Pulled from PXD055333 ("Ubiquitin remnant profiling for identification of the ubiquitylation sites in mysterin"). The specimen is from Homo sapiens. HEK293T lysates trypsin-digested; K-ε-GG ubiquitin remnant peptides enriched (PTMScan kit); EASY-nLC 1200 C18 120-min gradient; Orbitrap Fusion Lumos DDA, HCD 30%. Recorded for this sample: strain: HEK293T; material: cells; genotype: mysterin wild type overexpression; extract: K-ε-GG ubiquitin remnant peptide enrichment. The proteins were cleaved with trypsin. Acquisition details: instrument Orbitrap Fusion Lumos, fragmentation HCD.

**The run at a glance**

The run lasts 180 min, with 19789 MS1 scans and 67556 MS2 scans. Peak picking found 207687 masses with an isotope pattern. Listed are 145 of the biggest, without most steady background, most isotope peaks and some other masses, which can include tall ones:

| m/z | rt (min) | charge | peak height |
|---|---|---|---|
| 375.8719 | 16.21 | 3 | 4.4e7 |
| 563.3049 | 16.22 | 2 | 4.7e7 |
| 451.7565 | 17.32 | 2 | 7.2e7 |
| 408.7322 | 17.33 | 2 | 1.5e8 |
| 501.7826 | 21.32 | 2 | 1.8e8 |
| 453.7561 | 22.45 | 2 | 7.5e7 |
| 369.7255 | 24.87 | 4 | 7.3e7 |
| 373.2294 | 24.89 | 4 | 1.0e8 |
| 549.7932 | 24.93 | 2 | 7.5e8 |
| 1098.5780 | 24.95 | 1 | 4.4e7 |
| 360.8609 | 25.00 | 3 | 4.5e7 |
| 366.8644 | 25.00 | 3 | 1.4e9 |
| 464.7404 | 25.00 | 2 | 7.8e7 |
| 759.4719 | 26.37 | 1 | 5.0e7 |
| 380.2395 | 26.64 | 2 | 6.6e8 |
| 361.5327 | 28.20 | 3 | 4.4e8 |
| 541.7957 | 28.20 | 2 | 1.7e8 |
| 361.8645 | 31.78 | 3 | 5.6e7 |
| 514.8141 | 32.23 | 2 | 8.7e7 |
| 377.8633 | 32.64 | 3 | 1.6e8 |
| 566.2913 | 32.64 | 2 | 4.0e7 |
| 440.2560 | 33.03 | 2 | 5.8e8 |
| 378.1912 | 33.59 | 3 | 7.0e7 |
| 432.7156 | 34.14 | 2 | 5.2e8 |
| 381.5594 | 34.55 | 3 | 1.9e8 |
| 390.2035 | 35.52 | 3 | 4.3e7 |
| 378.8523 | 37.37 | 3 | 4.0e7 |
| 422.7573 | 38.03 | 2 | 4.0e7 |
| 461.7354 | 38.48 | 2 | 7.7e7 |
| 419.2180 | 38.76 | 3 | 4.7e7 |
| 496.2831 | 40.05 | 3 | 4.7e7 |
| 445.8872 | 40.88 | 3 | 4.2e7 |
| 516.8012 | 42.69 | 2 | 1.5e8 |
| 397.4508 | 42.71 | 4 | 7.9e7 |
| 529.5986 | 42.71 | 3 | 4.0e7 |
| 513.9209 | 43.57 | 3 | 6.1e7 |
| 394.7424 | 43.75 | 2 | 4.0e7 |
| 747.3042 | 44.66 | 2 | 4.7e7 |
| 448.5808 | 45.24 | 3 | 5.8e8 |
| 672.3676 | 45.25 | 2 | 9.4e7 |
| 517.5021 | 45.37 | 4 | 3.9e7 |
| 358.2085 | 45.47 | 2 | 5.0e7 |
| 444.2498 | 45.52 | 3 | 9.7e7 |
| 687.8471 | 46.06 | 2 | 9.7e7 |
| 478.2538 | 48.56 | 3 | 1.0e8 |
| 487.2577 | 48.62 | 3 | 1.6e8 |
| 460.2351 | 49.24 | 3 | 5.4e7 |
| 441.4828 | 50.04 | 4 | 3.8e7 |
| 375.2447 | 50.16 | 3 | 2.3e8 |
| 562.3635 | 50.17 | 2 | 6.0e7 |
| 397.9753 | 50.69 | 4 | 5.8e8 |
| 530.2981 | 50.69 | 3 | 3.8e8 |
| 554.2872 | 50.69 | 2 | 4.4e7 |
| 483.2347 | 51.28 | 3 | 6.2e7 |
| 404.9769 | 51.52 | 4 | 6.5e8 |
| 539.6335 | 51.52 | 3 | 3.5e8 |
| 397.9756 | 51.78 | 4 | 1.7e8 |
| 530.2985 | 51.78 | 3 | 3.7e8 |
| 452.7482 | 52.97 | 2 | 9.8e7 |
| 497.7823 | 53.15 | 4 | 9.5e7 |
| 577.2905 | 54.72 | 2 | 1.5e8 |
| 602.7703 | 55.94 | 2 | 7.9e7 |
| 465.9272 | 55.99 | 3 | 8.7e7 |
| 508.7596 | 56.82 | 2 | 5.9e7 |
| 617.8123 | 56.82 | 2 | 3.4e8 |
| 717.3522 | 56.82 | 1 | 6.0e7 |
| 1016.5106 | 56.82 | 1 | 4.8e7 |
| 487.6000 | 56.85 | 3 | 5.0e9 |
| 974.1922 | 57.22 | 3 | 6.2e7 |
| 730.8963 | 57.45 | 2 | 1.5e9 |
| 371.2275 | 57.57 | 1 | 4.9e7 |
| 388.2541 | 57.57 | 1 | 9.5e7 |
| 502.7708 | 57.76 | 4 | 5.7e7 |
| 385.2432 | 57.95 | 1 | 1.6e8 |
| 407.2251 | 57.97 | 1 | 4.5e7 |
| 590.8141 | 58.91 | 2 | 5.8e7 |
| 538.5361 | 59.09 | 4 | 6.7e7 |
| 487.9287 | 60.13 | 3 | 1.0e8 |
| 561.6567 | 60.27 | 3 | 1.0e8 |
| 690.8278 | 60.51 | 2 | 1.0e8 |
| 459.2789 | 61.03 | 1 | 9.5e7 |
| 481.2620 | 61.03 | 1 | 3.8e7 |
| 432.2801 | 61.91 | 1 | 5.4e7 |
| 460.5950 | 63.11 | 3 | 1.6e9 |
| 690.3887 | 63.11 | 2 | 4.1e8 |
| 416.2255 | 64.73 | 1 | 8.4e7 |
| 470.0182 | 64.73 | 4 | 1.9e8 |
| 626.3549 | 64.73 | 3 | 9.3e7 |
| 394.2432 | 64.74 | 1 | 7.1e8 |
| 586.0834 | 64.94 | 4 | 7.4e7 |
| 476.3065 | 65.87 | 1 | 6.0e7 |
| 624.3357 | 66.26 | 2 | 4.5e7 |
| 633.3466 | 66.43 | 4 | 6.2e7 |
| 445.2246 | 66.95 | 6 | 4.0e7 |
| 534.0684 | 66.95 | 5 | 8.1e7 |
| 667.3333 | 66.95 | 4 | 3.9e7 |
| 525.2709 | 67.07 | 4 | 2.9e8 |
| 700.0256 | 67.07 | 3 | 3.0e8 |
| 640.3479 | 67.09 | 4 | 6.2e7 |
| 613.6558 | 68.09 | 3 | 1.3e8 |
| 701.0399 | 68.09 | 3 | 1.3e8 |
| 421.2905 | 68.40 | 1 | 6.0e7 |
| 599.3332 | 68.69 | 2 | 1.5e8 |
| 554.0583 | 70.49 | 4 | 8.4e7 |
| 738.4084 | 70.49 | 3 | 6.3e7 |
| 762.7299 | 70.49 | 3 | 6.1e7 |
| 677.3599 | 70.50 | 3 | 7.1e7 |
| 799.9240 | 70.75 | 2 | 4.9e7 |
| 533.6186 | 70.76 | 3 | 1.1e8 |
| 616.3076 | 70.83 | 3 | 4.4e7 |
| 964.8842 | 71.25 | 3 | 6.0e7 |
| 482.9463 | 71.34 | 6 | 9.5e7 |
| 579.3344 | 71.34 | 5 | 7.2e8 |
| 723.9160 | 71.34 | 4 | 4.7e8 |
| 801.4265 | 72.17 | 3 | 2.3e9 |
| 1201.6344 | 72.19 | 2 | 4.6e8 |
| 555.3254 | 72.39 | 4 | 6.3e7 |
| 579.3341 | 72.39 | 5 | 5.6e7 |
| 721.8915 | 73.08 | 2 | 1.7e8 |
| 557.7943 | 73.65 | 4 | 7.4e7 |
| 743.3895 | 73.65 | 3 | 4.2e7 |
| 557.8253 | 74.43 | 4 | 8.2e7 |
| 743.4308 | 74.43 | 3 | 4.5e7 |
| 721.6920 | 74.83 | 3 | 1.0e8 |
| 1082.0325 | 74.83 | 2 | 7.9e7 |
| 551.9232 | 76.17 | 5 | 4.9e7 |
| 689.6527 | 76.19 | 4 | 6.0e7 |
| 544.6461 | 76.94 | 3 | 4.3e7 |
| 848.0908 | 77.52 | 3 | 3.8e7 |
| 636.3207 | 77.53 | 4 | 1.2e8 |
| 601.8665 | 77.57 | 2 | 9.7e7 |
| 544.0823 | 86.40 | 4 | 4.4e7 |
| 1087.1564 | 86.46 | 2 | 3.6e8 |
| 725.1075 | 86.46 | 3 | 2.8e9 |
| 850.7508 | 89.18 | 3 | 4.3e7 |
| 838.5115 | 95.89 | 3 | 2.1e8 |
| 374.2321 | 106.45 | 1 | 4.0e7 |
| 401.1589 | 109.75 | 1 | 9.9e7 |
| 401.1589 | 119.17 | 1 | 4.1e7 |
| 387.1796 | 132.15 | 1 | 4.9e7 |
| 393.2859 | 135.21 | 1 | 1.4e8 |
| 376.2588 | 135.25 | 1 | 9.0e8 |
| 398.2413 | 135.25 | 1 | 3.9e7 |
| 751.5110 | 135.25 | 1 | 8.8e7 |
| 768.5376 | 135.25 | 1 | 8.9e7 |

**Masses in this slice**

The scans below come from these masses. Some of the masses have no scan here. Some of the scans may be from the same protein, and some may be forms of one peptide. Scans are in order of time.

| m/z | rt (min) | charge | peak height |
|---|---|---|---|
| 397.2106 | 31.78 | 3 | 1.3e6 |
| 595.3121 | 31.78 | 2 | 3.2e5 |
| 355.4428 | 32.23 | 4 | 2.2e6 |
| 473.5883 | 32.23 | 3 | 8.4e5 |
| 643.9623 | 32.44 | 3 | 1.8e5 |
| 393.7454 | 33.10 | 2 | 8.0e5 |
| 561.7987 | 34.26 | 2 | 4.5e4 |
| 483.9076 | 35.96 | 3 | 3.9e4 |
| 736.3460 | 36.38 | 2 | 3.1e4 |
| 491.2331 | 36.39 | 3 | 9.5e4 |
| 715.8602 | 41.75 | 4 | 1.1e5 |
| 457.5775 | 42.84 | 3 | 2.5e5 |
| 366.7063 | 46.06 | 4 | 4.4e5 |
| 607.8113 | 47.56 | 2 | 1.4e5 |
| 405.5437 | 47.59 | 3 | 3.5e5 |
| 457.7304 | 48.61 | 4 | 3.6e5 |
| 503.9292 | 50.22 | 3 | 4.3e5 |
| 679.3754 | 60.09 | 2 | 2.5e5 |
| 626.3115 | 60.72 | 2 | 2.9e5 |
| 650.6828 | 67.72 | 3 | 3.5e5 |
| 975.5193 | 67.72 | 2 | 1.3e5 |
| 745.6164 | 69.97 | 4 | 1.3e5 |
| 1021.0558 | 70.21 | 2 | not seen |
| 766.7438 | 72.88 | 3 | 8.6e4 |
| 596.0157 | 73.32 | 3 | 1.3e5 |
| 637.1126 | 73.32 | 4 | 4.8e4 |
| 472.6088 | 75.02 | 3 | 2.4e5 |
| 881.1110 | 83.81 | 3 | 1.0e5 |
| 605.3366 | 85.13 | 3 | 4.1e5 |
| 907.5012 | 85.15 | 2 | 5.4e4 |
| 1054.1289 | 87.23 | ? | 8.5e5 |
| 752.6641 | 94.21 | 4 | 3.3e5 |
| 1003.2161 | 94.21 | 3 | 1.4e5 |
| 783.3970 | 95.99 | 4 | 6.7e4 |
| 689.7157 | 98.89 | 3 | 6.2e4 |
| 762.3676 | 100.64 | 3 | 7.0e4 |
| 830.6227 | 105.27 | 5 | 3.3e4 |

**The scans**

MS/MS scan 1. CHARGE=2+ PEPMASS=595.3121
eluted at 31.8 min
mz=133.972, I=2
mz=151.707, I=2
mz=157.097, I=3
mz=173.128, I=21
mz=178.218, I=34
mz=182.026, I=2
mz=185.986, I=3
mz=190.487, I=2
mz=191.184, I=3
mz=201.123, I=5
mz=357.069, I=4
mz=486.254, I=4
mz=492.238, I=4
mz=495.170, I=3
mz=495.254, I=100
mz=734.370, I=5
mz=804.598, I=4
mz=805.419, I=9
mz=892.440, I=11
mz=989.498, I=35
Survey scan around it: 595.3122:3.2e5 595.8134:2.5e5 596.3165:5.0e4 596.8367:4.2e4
Peak assignments:
492.238: y4
734.370: y5
805.419: y6
892.440: y7
989.498: y8
495.254: y8^2+
201.123: b2
486.254: y8-H2O^2+
173.128: a2
Top hit: TVPSAK[GG]ETSR (prob. 0.99)
Source protein: Arginine/serine-rich protein 1 (RSRP1, Q9BUV0)

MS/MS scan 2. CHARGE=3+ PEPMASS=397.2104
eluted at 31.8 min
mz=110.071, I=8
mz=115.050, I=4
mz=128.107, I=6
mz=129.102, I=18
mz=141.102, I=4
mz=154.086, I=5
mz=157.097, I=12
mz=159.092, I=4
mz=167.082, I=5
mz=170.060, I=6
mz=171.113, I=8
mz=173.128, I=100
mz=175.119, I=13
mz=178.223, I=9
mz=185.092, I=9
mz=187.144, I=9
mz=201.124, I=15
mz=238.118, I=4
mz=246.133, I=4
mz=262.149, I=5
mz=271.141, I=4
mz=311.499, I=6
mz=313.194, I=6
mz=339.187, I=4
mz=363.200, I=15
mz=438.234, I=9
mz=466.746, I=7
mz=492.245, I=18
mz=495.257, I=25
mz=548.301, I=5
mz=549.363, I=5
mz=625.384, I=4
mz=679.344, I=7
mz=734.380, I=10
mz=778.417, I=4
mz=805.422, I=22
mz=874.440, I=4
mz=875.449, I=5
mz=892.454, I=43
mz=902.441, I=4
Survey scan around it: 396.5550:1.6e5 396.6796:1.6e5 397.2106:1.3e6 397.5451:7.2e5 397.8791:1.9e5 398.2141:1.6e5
The same neutral mass as scan 1, at another charge and at about the same time. Recurring here: that scan's b2, y4, y5, y6, y7 and y8^2+.
Peak assignments:
175.119: y1
262.149: y2
363.200: y3
492.245: y4
734.380: y5
805.422: y6
892.454: y7
495.257: y8^2+
201.124: b2
874.440: y7-H2O
438.234: b5-H2O
173.128: a2
157.097: int(PS-CO)
167.082: int(PS-H2O)
185.092: int(PS)
Top hit: TVPSAK[GG]ETSR (prob. 0.99)
Source protein: Arginine/serine-rich protein 1 (RSRP1, Q9BUV0)

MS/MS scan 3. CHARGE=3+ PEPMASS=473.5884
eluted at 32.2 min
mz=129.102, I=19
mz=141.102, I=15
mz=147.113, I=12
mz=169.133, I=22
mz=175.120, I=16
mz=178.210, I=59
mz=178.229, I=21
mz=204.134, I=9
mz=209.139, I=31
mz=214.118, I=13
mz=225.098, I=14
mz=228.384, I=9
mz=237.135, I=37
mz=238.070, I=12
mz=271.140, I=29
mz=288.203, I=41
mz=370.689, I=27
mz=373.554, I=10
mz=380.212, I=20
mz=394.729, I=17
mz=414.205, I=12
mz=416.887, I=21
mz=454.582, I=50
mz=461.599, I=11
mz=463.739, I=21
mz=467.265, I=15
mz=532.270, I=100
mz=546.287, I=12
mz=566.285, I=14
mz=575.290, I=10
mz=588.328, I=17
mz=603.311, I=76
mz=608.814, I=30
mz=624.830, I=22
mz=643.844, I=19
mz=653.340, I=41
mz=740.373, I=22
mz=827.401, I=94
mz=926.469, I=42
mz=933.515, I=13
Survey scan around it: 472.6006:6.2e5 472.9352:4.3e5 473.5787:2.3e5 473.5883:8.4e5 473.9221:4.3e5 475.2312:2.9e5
Peak assignments:
175.120: y1
288.203: y2
546.287: y4
603.311: y5
740.373: y6
370.689: y6^2+
827.401: y7
414.205: y7^2+
926.469: y8
463.739: y8^2+
532.270: y9^2+
653.340: y10^2+
566.285: b9^2+
209.139: int(HV-CO)
225.098: int(SH)
237.135: int(HV)
Top hit: LK[GG]HVSHGEELR (prob. 0.99)
Source protein: Podocalyxin-like protein 2 (PODXL2, Q9NZ53)

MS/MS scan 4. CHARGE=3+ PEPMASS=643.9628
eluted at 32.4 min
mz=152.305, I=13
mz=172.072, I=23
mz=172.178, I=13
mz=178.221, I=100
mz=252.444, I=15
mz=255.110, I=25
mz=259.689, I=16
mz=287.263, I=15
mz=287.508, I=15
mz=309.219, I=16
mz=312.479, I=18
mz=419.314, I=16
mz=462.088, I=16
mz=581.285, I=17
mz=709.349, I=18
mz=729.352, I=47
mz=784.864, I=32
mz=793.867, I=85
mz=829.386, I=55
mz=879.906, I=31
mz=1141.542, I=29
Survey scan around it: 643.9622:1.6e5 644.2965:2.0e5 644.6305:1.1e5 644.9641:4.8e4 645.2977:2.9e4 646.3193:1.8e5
Peak assignments:
729.352: y11^2+
793.867: y12^2+
829.386: y13^2+
879.906: y14^2+
172.072: b2
784.864: y12-H2O^2+
255.110: b3-H2O
Top hit: GNTAEGC[Carbamidomethyl]VHETQEK[GG]QK (prob. 0.70); else GNTAEGC[Carbamidomethyl]VHETQEKQK[GG] (prob. 0.20)
Source protein: Myb-binding protein 1A (MYBBP1A, Q9BQG0)

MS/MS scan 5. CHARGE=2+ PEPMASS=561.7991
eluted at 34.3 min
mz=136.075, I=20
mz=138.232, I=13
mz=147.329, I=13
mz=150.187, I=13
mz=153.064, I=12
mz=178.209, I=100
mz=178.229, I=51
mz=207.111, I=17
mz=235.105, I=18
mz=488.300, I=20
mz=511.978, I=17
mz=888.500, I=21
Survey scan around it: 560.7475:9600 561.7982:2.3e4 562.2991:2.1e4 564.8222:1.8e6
Peak assignments:
488.300: y3
888.500: y7
235.105: b2
207.111: a2
136.075: imm Y
Top hit: YAEATVK[GG]AR (prob. 0.90)
Source protein: Dedicator of cytokinesis protein 6 (DOCK6, Q96HP0)

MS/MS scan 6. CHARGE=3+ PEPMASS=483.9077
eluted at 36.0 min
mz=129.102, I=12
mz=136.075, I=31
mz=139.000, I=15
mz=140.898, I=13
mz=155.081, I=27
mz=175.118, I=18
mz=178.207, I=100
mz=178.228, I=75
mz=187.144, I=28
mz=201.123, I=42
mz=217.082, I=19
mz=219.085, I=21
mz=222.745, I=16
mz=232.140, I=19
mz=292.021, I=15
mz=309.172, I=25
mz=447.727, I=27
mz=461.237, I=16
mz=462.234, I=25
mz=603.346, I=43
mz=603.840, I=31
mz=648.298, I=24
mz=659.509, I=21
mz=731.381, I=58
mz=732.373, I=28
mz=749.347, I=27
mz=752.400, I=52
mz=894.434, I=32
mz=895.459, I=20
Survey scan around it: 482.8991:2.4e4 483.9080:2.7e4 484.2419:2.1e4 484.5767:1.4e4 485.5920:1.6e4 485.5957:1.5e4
Peak assignments:
175.118: y1
309.172: y4^2+
731.381: y6
894.434: y7
447.727: y7^2+
136.075: imm Y
Top hit: EAQQVYGGK[GG]EAR (prob. 0.90)
Source protein: Prostaglandin E synthase 2 (PTGES2, Q9H7Z7)

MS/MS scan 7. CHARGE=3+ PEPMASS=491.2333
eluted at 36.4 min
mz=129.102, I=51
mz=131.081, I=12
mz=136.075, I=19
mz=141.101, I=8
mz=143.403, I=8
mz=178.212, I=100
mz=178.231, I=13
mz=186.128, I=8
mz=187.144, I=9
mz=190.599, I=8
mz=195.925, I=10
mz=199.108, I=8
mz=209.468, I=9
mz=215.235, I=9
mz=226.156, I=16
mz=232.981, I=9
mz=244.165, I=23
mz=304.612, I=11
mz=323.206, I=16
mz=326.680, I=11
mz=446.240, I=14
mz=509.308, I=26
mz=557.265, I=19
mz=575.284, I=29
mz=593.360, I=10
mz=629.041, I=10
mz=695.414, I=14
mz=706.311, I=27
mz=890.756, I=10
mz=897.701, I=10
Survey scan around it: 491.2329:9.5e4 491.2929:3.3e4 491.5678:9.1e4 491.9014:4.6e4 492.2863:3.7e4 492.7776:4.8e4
Peak assignments:
131.081: y2^2+
446.240: y4
575.284: y5
706.311: y6
129.102: y1-H2O
557.265: y5-H2O
136.075: imm Y
Top hit: VK[GG]SSYSMENANK (prob. 0.90)
Source protein: Ubiquitin thioesterase ZRANB1 (ZRANB1, Q9UGI0)

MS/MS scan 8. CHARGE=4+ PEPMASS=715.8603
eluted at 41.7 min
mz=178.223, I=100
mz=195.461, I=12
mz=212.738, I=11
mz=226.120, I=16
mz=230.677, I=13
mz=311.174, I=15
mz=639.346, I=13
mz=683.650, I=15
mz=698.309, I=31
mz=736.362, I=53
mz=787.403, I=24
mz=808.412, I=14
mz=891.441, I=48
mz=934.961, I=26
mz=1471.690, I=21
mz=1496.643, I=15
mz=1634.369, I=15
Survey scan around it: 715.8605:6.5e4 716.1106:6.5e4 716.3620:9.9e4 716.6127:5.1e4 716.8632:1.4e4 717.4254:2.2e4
Peak assignments:
787.403: y6
1471.690: y13
736.362: y13^2+
891.441: y17^2+
934.961: y18^2+
639.346: b6
226.120: b2-H2O
311.174: b6-H2O^2+
Top hit: DKAPVQPQQSPAAAPGGTDEKPSGK[GG]ER (prob. 0.60)
Source protein: 26S proteasome non-ATPase regulatory subunit 2 (PSMD2, Q13200), if the peptide is right

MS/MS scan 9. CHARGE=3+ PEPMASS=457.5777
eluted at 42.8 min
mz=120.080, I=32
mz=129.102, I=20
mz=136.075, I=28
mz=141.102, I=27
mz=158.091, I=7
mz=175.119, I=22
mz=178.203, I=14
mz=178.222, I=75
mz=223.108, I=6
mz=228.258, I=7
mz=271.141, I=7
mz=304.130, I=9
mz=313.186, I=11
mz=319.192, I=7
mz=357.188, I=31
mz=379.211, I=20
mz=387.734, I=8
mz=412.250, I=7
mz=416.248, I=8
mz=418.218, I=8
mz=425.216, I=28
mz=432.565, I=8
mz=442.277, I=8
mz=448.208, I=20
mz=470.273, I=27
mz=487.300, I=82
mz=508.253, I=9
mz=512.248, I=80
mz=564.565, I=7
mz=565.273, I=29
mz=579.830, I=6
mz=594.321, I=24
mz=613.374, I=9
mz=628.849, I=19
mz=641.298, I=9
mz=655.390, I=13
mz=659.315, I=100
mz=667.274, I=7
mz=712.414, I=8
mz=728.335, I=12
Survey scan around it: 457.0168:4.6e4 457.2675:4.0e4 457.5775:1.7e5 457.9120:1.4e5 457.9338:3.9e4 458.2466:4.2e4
Peak assignments:
175.119: y1
425.216: y3
512.248: y4
659.315: y5
357.188: b3
470.273: b4
712.414: b5
158.091: y1-NH3
641.298: y5-H2O
442.277: a4
120.080: imm F
136.075: imm Y
Top hit: RAEIK[GG]FSSYR (prob. 0.99)
Source protein: Prostaglandin E synthase 2 (PTGES2, Q9H7Z7)

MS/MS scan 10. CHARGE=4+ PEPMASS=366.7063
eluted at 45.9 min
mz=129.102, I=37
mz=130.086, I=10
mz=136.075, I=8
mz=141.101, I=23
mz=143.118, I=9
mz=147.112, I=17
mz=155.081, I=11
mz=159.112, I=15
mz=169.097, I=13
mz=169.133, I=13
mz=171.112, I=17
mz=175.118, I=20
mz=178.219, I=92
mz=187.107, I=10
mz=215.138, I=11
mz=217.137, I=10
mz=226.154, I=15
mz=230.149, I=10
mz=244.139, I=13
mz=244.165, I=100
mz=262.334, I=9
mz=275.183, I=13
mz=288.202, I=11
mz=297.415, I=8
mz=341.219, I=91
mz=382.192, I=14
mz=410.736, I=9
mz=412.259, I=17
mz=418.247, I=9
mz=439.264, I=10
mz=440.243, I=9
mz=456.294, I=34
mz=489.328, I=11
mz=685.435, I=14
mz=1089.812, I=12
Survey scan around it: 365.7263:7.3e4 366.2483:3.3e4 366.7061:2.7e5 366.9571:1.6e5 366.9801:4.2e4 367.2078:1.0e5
Peak assignments:
147.112: y1
244.165: y2
341.219: y3
171.112: y3^2+
412.259: y4
382.192: b3
129.102: y1-H2O
130.086: y1-NH3
226.154: y2-H2O
217.137: a2
Top hit: LMHK[GG]LSVEAPPK (prob. 0.90)
Source protein: IST1 homolog (IST1, P53990)

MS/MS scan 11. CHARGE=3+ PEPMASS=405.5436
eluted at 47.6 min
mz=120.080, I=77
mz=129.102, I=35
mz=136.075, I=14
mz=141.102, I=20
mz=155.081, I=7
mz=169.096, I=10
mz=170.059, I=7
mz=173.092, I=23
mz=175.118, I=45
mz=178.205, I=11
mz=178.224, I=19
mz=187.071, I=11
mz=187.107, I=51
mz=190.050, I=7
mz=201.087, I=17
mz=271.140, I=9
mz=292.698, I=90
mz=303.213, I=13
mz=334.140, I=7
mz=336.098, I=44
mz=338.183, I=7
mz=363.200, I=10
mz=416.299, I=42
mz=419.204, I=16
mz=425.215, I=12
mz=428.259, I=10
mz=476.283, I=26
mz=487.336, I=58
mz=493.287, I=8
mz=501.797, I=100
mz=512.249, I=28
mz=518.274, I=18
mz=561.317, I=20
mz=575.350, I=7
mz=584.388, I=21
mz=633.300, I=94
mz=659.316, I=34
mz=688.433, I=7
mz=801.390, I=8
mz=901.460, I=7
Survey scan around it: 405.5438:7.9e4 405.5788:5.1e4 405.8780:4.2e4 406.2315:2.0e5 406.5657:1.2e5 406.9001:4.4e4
Relative to scan 9, this peptide measures about 156.10 Da lighter. Shared peaks include scan 9's y1, y3, y4 and y5. Moved by the same mass: scan 9's b3 to 201.087 (b2 here).
Peak assignments:
175.118: y1
338.183: y2
425.215: y3
512.249: y4
659.316: y5
901.460: y6
201.087: b2
173.092: a2
120.080: imm F
136.075: imm Y
Top hit: AEIK[GG]FSSYR (prob. 0.99)
Source protein: Prostaglandin E synthase 2 (PTGES2, Q9H7Z7)
Another precursor seems to contribute: DVFRDPALKR (3+), giving y2 303.213, y3 416.299, y4 487.336, b4 518.274, y5 584.388, b5 633.300, b7 801.390

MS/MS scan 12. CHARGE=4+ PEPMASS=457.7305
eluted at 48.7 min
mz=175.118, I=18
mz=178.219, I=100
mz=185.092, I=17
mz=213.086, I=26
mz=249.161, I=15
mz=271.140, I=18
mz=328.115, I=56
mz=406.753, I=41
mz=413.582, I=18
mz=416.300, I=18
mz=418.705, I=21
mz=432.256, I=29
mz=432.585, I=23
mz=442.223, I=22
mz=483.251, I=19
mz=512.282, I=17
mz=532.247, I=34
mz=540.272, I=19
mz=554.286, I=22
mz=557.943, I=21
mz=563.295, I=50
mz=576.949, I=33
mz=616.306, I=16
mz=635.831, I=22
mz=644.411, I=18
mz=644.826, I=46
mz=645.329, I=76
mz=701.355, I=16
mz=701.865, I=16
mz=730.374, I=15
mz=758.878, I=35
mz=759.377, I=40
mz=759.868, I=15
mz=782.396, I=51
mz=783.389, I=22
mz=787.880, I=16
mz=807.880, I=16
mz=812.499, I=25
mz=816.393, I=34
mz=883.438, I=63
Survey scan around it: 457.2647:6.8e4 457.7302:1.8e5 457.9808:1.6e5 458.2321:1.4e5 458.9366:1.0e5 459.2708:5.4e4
Peak assignments:
175.118: y1
532.247: y4
645.329: y5
782.396: y6
883.438: y7
442.223: y7^2+
563.295: y8^2+
644.826: y9^2+
701.355: y10^2+
758.878: y11^2+
816.393: y12^2+
576.949: y13^3+
540.272: b5
554.286: y8-H2O^2+
807.880: y12-NH3^2+
185.092: int(PD-CO)
213.086: int(PD)
328.115: int(PDD)
759.377: y11^2+ 13C
Top hit: VPDDIYK[GG]THLENNR (prob. 0.99)
Source protein: 26S proteasome non-ATPase regulatory subunit 2 (PSMD2, Q13200)

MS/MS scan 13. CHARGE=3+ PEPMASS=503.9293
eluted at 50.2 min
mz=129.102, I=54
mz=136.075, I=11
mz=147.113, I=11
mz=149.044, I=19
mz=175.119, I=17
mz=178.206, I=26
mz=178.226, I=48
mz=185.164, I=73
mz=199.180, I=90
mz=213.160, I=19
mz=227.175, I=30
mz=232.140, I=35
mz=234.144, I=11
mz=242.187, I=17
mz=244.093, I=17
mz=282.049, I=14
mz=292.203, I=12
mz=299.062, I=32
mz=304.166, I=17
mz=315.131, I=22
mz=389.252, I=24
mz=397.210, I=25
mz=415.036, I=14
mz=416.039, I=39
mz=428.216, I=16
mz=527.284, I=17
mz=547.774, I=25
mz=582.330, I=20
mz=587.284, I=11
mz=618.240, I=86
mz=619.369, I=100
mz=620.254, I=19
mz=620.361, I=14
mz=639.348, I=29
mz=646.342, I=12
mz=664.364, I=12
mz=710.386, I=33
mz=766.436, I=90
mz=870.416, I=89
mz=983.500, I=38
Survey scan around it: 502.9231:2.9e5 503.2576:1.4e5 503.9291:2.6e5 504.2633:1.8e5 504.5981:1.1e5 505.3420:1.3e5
Peak assignments:
147.113: y1
234.144: y2
397.210: y3
639.348: y4
710.386: y5
870.416: y6
983.500: y7
213.160: b2
527.284: b5
129.102: y1-H2O
547.774: y8-NH3^2+
185.164: a2
315.131: int(ADQ)
428.216: int(ADQL)
136.075: imm Y
Top hit: IVADQLC[Carbamidomethyl]AK[GG]YSK (prob. 0.99)
Source protein: IST1 homolog (IST1, P53990)

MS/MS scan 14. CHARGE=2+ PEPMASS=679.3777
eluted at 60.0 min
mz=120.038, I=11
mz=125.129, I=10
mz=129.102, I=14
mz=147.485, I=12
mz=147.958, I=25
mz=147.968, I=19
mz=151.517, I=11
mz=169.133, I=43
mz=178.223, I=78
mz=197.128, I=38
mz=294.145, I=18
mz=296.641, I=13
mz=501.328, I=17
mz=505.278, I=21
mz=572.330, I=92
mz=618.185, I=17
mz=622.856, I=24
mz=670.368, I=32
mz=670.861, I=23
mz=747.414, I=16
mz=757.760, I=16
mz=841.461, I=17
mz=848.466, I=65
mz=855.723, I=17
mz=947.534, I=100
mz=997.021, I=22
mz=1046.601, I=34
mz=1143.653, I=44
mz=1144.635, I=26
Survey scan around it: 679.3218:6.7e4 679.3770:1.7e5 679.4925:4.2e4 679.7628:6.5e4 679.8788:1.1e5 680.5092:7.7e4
Peak assignments:
505.278: y4
747.414: y5
848.466: y6
947.534: y7
1046.601: y8
1143.653: y9
572.330: y9^2+
622.856: y10^2+
129.102: y1-H2O
294.145: b3-H2O
670.368: prec-H2O^2+
670.861: prec-NH3^2+
169.133: int(PV-CO)
197.128: int(PV)
Top hit: [Acetyl]-ATPVVTK[GG]TAWK (prob. 0.99)
Source protein: Katanin p80 WD40 repeat-containing subunit B1 (KATNB1, Q9BVA0)

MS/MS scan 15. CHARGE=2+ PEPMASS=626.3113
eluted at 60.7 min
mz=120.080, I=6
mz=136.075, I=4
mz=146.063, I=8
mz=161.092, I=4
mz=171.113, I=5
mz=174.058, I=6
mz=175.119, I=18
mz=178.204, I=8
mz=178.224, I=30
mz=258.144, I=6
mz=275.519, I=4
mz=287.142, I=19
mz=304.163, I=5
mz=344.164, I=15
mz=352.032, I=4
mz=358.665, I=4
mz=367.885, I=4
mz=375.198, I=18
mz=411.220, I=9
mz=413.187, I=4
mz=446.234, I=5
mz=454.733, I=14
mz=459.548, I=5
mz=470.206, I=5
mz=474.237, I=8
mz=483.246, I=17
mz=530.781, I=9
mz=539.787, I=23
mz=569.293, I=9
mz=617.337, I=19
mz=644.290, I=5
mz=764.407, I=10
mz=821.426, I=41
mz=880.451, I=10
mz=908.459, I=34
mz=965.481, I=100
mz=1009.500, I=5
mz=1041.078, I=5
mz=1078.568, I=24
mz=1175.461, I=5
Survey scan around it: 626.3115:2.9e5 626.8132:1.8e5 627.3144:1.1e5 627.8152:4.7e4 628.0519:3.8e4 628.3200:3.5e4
Peak assignments:
175.119: y1
304.163: y2
375.198: y3
617.337: y4
764.407: y5
821.426: y6
411.220: y6^2+
908.459: y7
454.733: y7^2+
965.481: y8
483.246: y8^2+
1078.568: y9
539.787: y9^2+
174.058: b1
287.142: b2
344.164: b3
474.237: y8-H2O^2+
530.781: y9-H2O^2+
413.187: b4-H2O
470.206: b5-H2O
146.063: a1
171.113: int(LG)
258.144: int(LGS)
120.080: imm F
Top hit: [Acetyl]-MLGSGFK[GG]AER (prob. 0.99)
Source protein: IST1 homolog (IST1, P53990)

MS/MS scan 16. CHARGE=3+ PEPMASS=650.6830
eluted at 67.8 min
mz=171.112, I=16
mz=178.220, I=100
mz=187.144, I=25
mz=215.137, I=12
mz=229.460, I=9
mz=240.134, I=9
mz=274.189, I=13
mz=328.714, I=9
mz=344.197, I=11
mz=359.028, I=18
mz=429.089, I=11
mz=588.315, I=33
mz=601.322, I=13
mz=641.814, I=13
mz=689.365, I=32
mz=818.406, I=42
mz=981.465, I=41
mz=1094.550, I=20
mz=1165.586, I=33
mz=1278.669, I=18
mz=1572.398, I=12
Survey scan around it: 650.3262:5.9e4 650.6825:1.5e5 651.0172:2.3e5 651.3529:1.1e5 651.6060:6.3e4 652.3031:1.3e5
Peak assignments:
588.315: y5
689.365: y6
818.406: y7
981.465: y8
1094.550: y9
1165.586: y10
1278.669: y11
171.112: b2
240.134: b3-H2O
Top hit: VASATK[GG]IALYETPTGWK (prob. 0.99)
Source protein: Phosphoglucomutase-1 (PGM1, P36871)

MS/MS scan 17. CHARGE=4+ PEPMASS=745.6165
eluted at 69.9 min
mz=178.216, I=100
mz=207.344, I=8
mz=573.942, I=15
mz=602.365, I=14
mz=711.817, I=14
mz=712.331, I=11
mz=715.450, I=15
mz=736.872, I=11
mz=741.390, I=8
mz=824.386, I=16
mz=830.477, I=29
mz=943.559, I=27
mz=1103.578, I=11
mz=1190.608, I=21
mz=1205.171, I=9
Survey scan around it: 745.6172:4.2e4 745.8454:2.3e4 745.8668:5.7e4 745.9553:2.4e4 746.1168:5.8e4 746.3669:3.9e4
Peak assignments:
602.365: y5
715.450: y6
830.477: y7
943.559: y8
1103.578: y9
1190.608: y10
711.817: b13^2+
824.386: b15^2+
Top hit: QK[GG]AGTDPSHMPTGPQAASC[Carbamidomethyl]LDLNLVTR (prob. 0.90)
Source protein: Myb-binding protein 1A (MYBBP1A, Q9BQG0)

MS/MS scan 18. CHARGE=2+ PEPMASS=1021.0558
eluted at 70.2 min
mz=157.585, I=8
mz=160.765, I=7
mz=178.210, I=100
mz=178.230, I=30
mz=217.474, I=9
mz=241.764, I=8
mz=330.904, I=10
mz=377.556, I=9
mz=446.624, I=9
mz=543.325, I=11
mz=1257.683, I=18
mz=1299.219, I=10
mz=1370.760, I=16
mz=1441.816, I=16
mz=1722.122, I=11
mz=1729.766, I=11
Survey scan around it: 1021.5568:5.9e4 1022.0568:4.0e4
Peak assignments:
543.325: y5
1257.683: y12
1370.760: y13
1441.816: y14
Top hit: TNAAK[GG]ALGTTNIDLPASLR (prob. 0.60)
Source protein: Arginine/serine-rich protein 1 (RSRP1, Q9BUV0), if the peptide is right

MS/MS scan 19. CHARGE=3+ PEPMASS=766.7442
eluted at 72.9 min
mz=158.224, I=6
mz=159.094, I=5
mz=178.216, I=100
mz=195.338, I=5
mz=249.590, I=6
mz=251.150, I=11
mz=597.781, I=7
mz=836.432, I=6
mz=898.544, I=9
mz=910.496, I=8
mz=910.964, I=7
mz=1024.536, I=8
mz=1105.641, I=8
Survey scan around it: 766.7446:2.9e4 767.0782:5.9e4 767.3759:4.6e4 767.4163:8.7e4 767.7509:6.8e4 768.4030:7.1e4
Peak assignments:
898.544: y8
910.496: y14^2+
1024.536: y16^2+
251.150: b2
836.432: b13^2+
159.094: imm W
Top hit: LHDLYWQAMK[GG]TLGVQRPK (prob. 0.60)
Source protein: Myb-binding protein 1A (MYBBP1A, Q9BQG0), if the peptide is right

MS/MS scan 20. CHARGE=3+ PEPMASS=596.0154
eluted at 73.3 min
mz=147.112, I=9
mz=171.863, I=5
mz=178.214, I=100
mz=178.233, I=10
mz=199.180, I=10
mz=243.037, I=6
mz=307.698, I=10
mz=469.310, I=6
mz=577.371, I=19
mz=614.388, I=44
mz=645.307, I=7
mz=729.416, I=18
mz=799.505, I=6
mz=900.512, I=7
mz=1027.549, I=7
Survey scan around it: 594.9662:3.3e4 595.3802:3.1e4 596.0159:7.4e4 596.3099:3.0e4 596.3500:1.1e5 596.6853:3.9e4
Peak assignments:
147.112: y1
614.388: y6
307.698: y6^2+
729.416: y7
469.310: b3
199.180: a2
Top hit: LLK[GG]LTSSSIDPGLSIK (prob. 0.90)
Source protein: Deoxynucleotidyltransferase terminal-interacting protein 2 (DNTTIP2, Q5QJE6)

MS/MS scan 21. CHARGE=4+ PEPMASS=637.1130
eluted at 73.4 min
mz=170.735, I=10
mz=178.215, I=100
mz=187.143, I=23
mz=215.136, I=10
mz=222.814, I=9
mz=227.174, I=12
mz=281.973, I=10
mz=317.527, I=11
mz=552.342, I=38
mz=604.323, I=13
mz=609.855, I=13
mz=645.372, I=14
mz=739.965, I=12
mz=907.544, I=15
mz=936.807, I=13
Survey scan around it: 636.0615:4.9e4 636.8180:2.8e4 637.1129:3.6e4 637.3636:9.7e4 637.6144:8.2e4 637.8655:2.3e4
Peak assignments:
907.544: y8
552.342: y10^2+
609.855: y11^2+
645.372: y12^2+
227.174: b2
Top hit: ILK[GG]QSMTLNLADPVGSLKPHLR (prob. 0.60)
Source protein: Transcription factor Jun (JUN, P05412), if the peptide is right

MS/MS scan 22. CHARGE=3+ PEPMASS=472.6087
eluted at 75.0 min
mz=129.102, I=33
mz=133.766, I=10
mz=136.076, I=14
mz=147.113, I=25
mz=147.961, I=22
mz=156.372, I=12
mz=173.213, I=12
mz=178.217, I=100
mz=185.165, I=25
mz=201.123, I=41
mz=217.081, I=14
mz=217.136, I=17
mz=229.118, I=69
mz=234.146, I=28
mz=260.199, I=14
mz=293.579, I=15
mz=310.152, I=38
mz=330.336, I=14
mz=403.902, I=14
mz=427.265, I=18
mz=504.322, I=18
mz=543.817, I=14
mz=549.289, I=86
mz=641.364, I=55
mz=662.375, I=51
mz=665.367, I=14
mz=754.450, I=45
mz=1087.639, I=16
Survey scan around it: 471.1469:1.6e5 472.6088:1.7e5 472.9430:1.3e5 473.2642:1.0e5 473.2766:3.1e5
Peak assignments:
147.113: y1
234.146: y2
549.289: y5
662.375: y6
427.265: b3
641.364: b5
754.450: b6
129.102: y1-H2O
Top hit: K[GG]ALVDILSEVSK (prob. 0.99)
Source protein: Myb-binding protein 1A (MYBBP1A, Q9BQG0)

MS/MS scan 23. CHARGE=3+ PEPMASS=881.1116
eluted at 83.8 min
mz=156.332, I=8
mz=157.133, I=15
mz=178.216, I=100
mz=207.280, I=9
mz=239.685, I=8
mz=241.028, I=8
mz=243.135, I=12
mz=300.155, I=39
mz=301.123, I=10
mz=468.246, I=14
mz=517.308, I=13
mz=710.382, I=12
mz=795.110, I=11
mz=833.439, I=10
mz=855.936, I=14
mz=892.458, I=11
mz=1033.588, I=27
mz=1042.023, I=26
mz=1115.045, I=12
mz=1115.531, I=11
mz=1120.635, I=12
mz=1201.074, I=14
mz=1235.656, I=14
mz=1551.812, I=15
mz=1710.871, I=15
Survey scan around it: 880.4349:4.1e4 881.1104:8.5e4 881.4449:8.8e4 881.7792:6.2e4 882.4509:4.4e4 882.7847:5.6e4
Peak assignments:
468.246: y4
710.382: y5
1033.588: y8
517.308: y8^2+
1120.635: y9
1235.656: y10
1115.045: y19^2+
300.155: b3
157.133: a2
Top hit: AIDIYEQVGTNAMDSPLLK[GG]YSAK (prob. 0.90)
Source protein: Alpha-soluble NSF attachment protein (NAPA, P54920)

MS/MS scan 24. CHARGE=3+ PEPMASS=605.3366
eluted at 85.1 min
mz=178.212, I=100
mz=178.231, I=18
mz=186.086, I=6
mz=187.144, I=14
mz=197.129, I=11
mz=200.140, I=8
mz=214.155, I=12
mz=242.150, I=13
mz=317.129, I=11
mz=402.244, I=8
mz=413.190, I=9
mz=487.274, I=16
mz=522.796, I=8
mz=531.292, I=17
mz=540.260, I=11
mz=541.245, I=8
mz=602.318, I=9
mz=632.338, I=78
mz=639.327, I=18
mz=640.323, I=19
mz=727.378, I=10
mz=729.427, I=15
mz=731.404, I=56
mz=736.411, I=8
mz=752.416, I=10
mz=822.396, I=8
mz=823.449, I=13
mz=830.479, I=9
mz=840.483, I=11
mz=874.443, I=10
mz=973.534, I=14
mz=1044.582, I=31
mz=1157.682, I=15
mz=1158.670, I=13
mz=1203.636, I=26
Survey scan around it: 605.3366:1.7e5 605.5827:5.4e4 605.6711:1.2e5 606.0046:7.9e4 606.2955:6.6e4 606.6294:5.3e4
Peak assignments:
402.244: y3
531.292: y4
632.338: y5
731.404: y6
973.534: y7
487.274: y7^2+
1044.582: y8
522.796: y8^2+
1157.682: y9
242.150: b2
413.190: b4-NH3
540.260: b5-H2O
541.245: b5-NH3
639.327: b6-H2O
640.323: b6-NH3
752.416: b7-H2O
823.449: b8-H2O
214.155: a2
186.086: int(GQ)
317.129: int(MGQ)
Top hit: QLMGQVLAK[GG]VTENLR (prob. 0.99)
Source protein: Myb-binding protein 1A (MYBBP1A, Q9BQG0)

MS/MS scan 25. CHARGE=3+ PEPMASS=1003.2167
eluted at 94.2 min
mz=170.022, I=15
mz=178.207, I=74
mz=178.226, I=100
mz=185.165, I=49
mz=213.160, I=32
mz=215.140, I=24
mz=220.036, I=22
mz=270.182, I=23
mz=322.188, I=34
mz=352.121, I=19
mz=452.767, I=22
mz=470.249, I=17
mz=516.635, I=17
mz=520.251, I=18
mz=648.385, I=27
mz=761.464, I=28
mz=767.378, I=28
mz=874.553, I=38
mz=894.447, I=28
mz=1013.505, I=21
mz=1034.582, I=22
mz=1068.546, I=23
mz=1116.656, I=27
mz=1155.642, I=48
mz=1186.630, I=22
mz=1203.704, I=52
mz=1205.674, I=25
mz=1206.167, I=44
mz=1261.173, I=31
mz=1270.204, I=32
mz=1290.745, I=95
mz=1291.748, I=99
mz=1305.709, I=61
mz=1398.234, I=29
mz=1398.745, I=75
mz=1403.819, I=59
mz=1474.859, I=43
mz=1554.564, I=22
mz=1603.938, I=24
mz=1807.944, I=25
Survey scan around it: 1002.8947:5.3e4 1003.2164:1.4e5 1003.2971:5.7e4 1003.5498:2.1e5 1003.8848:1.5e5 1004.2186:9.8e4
Peak assignments:
322.188: y2
648.385: y5
761.464: y6
874.553: y7
1116.656: y9
1203.704: y10
1290.745: y11
1403.819: y12
1474.859: y13
1205.674: y20^2+
1398.234: y24^2+
213.160: b2
270.182: b3
767.378: b13^2+
1261.173: y21-NH3^2+
894.447: b16-NH3^2+
185.165: a2
1206.167: y20^2+ 13C
1291.748: y11 13C
1398.745: y24^2+ 13C
Top hit: VLGEAQTK[GG]AQHQQALSSLELLNVLFR (prob. 0.90)
Source protein: Myb-binding protein 1A (MYBBP1A, Q9BQG0)

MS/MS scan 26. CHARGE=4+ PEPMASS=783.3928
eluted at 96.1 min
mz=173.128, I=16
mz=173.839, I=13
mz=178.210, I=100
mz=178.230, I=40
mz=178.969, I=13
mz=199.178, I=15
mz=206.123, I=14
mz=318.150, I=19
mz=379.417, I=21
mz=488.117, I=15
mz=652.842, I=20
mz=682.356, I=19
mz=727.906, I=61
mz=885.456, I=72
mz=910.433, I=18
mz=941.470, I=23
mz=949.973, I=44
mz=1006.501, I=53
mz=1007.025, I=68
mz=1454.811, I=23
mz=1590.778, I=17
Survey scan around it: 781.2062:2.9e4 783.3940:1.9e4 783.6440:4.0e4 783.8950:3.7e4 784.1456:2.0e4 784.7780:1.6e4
Peak assignments:
1454.811: y11
727.906: y11^2+
885.456: y14^2+
949.973: y15^2+
1006.501: y16^2+
941.470: y15-NH3^2+
Top hit: VGEYWWNAILEGEEPIDIDKINK[GG]ER (prob. 0.30); else VGEYWWNAILEGEEPIDIDK[GG]INKER (prob. 0.25)
Source protein: NudC domain-containing protein 3 (NUDCD3, Q8IVD9), if the peptide is right

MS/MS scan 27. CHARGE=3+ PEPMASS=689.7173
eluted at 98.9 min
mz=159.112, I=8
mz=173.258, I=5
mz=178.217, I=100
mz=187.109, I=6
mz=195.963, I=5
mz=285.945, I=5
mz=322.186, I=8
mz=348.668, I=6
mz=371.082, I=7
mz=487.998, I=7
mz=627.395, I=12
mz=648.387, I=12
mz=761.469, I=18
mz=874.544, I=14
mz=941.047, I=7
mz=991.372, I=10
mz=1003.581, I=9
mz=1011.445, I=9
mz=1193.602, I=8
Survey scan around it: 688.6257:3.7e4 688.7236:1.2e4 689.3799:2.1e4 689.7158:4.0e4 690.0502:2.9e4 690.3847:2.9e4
Against scan 25, the neutral mass is about 940.50 Da lighter. Recurring here: scan 25's y2, y5, y6 and y7.
Peak assignments:
322.186: y2
648.387: y5
761.469: y6
874.544: y7
1003.581: y8
1193.602: b11
Top hit: AQHQQALSSLELLNVLFR (prob. 0.90)
Source protein: Myb-binding protein 1A (MYBBP1A, Q9BQG0)

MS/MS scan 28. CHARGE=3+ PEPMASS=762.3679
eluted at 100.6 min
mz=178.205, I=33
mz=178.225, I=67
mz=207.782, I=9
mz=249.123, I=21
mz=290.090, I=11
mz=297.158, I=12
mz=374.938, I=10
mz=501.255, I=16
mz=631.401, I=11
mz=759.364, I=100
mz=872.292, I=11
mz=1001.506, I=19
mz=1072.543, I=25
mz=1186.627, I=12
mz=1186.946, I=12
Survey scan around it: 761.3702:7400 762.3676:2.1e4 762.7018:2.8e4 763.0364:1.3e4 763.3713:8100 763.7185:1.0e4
Peak assignments:
759.364: y6
1001.506: y7
501.255: y7^2+
1072.543: y8
249.123: a2
Top hit: EFLDFFWDIAK[GG]PEQETR (prob. 0.60)
Source protein: Myb-binding protein 1A (MYBBP1A, Q9BQG0), if the peptide is right

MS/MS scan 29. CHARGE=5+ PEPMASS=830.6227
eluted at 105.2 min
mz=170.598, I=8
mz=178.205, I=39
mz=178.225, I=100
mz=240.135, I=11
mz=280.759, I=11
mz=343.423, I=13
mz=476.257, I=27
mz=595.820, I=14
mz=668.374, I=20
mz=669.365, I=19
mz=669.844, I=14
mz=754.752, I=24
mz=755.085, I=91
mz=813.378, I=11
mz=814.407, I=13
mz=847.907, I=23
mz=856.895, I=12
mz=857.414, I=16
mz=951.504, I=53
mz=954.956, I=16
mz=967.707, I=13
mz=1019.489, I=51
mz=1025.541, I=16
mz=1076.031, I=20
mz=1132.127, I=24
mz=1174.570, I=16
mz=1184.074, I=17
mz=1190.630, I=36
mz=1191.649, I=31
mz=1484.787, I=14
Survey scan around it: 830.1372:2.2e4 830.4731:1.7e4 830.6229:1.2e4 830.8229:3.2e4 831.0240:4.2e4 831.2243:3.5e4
Peak assignments:
668.374: y6
951.504: y8
476.257: y8^2+
1190.630: y11
595.820: y11^2+
669.365: y12^2+
813.378: b13^2+
856.895: b14^2+
954.956: b16^2+
1019.489: b17^2+
1076.031: b18^2+
847.907: b14-H2O^2+
1174.570: b20-H2O^2+
240.135: int(PAA)
Top hit: VFEK[GG]HDQDRDGALSPVELQSLFSVFPAAPWGPELPR (prob. 0.90)
Source protein: Mitochondrial Rho GTPase 2 (RHOT2, Q8IXI1)

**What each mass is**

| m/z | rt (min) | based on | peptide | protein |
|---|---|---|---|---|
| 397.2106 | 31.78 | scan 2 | TVPSAK[GG]ETSR | RSRP1 |
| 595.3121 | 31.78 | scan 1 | TVPSAK[GG]ETSR | RSRP1 |
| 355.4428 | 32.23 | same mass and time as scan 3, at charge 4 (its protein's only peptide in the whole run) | LK[GG]HVSHGEELR | PODXL2 (rests on one peptide) |
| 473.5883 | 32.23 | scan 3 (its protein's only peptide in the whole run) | LK[GG]HVSHGEELR | PODXL2 (rests on one peptide) |
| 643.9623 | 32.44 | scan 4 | GNTAEGC[Carbamidomethyl]VHETQEK[GG]QK (site uncertain) | MYBBP1A |
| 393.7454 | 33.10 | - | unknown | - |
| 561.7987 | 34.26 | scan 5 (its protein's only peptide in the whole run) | YAEATVK[GG]AR | DOCK6 (rests on one peptide) |
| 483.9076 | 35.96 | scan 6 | EAQQVYGGK[GG]EAR | PTGES2 |
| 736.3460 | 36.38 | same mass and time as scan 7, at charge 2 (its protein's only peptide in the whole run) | VK[GG]SSYSMENANK | ZRANB1 (rests on one peptide) |
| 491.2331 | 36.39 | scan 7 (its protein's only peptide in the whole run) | VK[GG]SSYSMENANK | ZRANB1 (rests on one peptide) |
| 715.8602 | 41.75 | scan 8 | DKAPVQPQQSPAAAPGGTDEKPSGK[GG]ER (uncertain) | PSMD2, if the peptide is right |
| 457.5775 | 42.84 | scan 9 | RAEIK[GG]FSSYR | PTGES2 |
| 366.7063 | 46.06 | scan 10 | LMHK[GG]LSVEAPPK | IST1 |
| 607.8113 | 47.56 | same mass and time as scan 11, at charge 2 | AEIK[GG]FSSYR | PTGES2 |
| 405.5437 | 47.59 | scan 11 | AEIK[GG]FSSYR | PTGES2 |
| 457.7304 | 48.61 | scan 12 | VPDDIYK[GG]THLENNR | PSMD2 |
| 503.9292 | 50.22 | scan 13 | IVADQLC[Carbamidomethyl]AK[GG]YSK | IST1 |
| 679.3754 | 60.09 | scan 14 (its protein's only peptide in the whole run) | [Acetyl]-ATPVVTK[GG]TAWK | KATNB1 (rests on one peptide) |
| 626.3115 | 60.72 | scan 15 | [Acetyl]-MLGSGFK[GG]AER | IST1 |
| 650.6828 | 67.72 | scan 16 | VASATK[GG]IALYETPTGWK | PGM1 |
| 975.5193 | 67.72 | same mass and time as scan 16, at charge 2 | VASATK[GG]IALYETPTGWK | PGM1 |
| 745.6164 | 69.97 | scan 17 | QK[GG]AGTDPSHMPTGPQAASC[Carbamidomethyl]LDLNLVTR | MYBBP1A |
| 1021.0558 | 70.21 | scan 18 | TNAAK[GG]ALGTTNIDLPASLR (uncertain) | RSRP1, if the peptide is right |
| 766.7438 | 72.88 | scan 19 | LHDLYWQAMK[GG]TLGVQRPK (uncertain) | MYBBP1A, if the peptide is right |
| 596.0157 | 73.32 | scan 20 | LLK[GG]LTSSSIDPGLSIK | DNTTIP2 |
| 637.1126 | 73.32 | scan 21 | ILK[GG]QSMTLNLADPVGSLKPHLR (uncertain) | JUN, if the peptide is right |
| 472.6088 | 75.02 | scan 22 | K[GG]ALVDILSEVSK | MYBBP1A |
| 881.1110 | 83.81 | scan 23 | AIDIYEQVGTNAMDSPLLK[GG]YSAK | NAPA |
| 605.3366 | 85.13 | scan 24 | QLMGQVLAK[GG]VTENLR | MYBBP1A |
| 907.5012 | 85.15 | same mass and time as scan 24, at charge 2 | QLMGQVLAK[GG]VTENLR | MYBBP1A |
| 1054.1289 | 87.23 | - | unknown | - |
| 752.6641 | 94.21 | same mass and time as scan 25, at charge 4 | VLGEAQTK[GG]AQHQQALSSLELLNVLFR | MYBBP1A |
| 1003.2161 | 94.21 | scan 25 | VLGEAQTK[GG]AQHQQALSSLELLNVLFR | MYBBP1A |
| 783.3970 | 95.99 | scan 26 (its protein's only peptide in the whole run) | VGEYWWNAILEGEEPIDIDKINK[GG]ER (only a guess) | NUDCD3, if the peptide is right (rests on one peptide) |
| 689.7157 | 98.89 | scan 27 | AQHQQALSSLELLNVLFR | MYBBP1A |
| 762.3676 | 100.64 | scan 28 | EFLDFFWDIAK[GG]PEQETR (uncertain) | MYBBP1A, if the peptide is right |
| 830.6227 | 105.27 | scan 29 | VFEK[GG]HDQDRDGALSPVELQSLFSVFPAAPWGPELPR | RHOT2 |

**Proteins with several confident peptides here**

- Scans 4, 17, 22, 24, 25 and 27: 6 peptides of Myb-binding protein 1A (MYBBP1A, Q9BQG0). These scans cover residues 179-190, 936-976 and 1054-1094 of its 1328 residues. Scans 19 and 28 may belong here too.
- Scans 6, 9 and 11: 3 peptides of Prostaglandin E synthase 2 (PTGES2, Q9H7Z7). These scans cover residues 137-146 and 217-228 of its 377 residues.
- Scans 10, 13 and 15: 3 peptides of IST1 homolog (IST1, P53990). These scans cover residues 1-10, 119-130 and 148-159 of its 364 residues.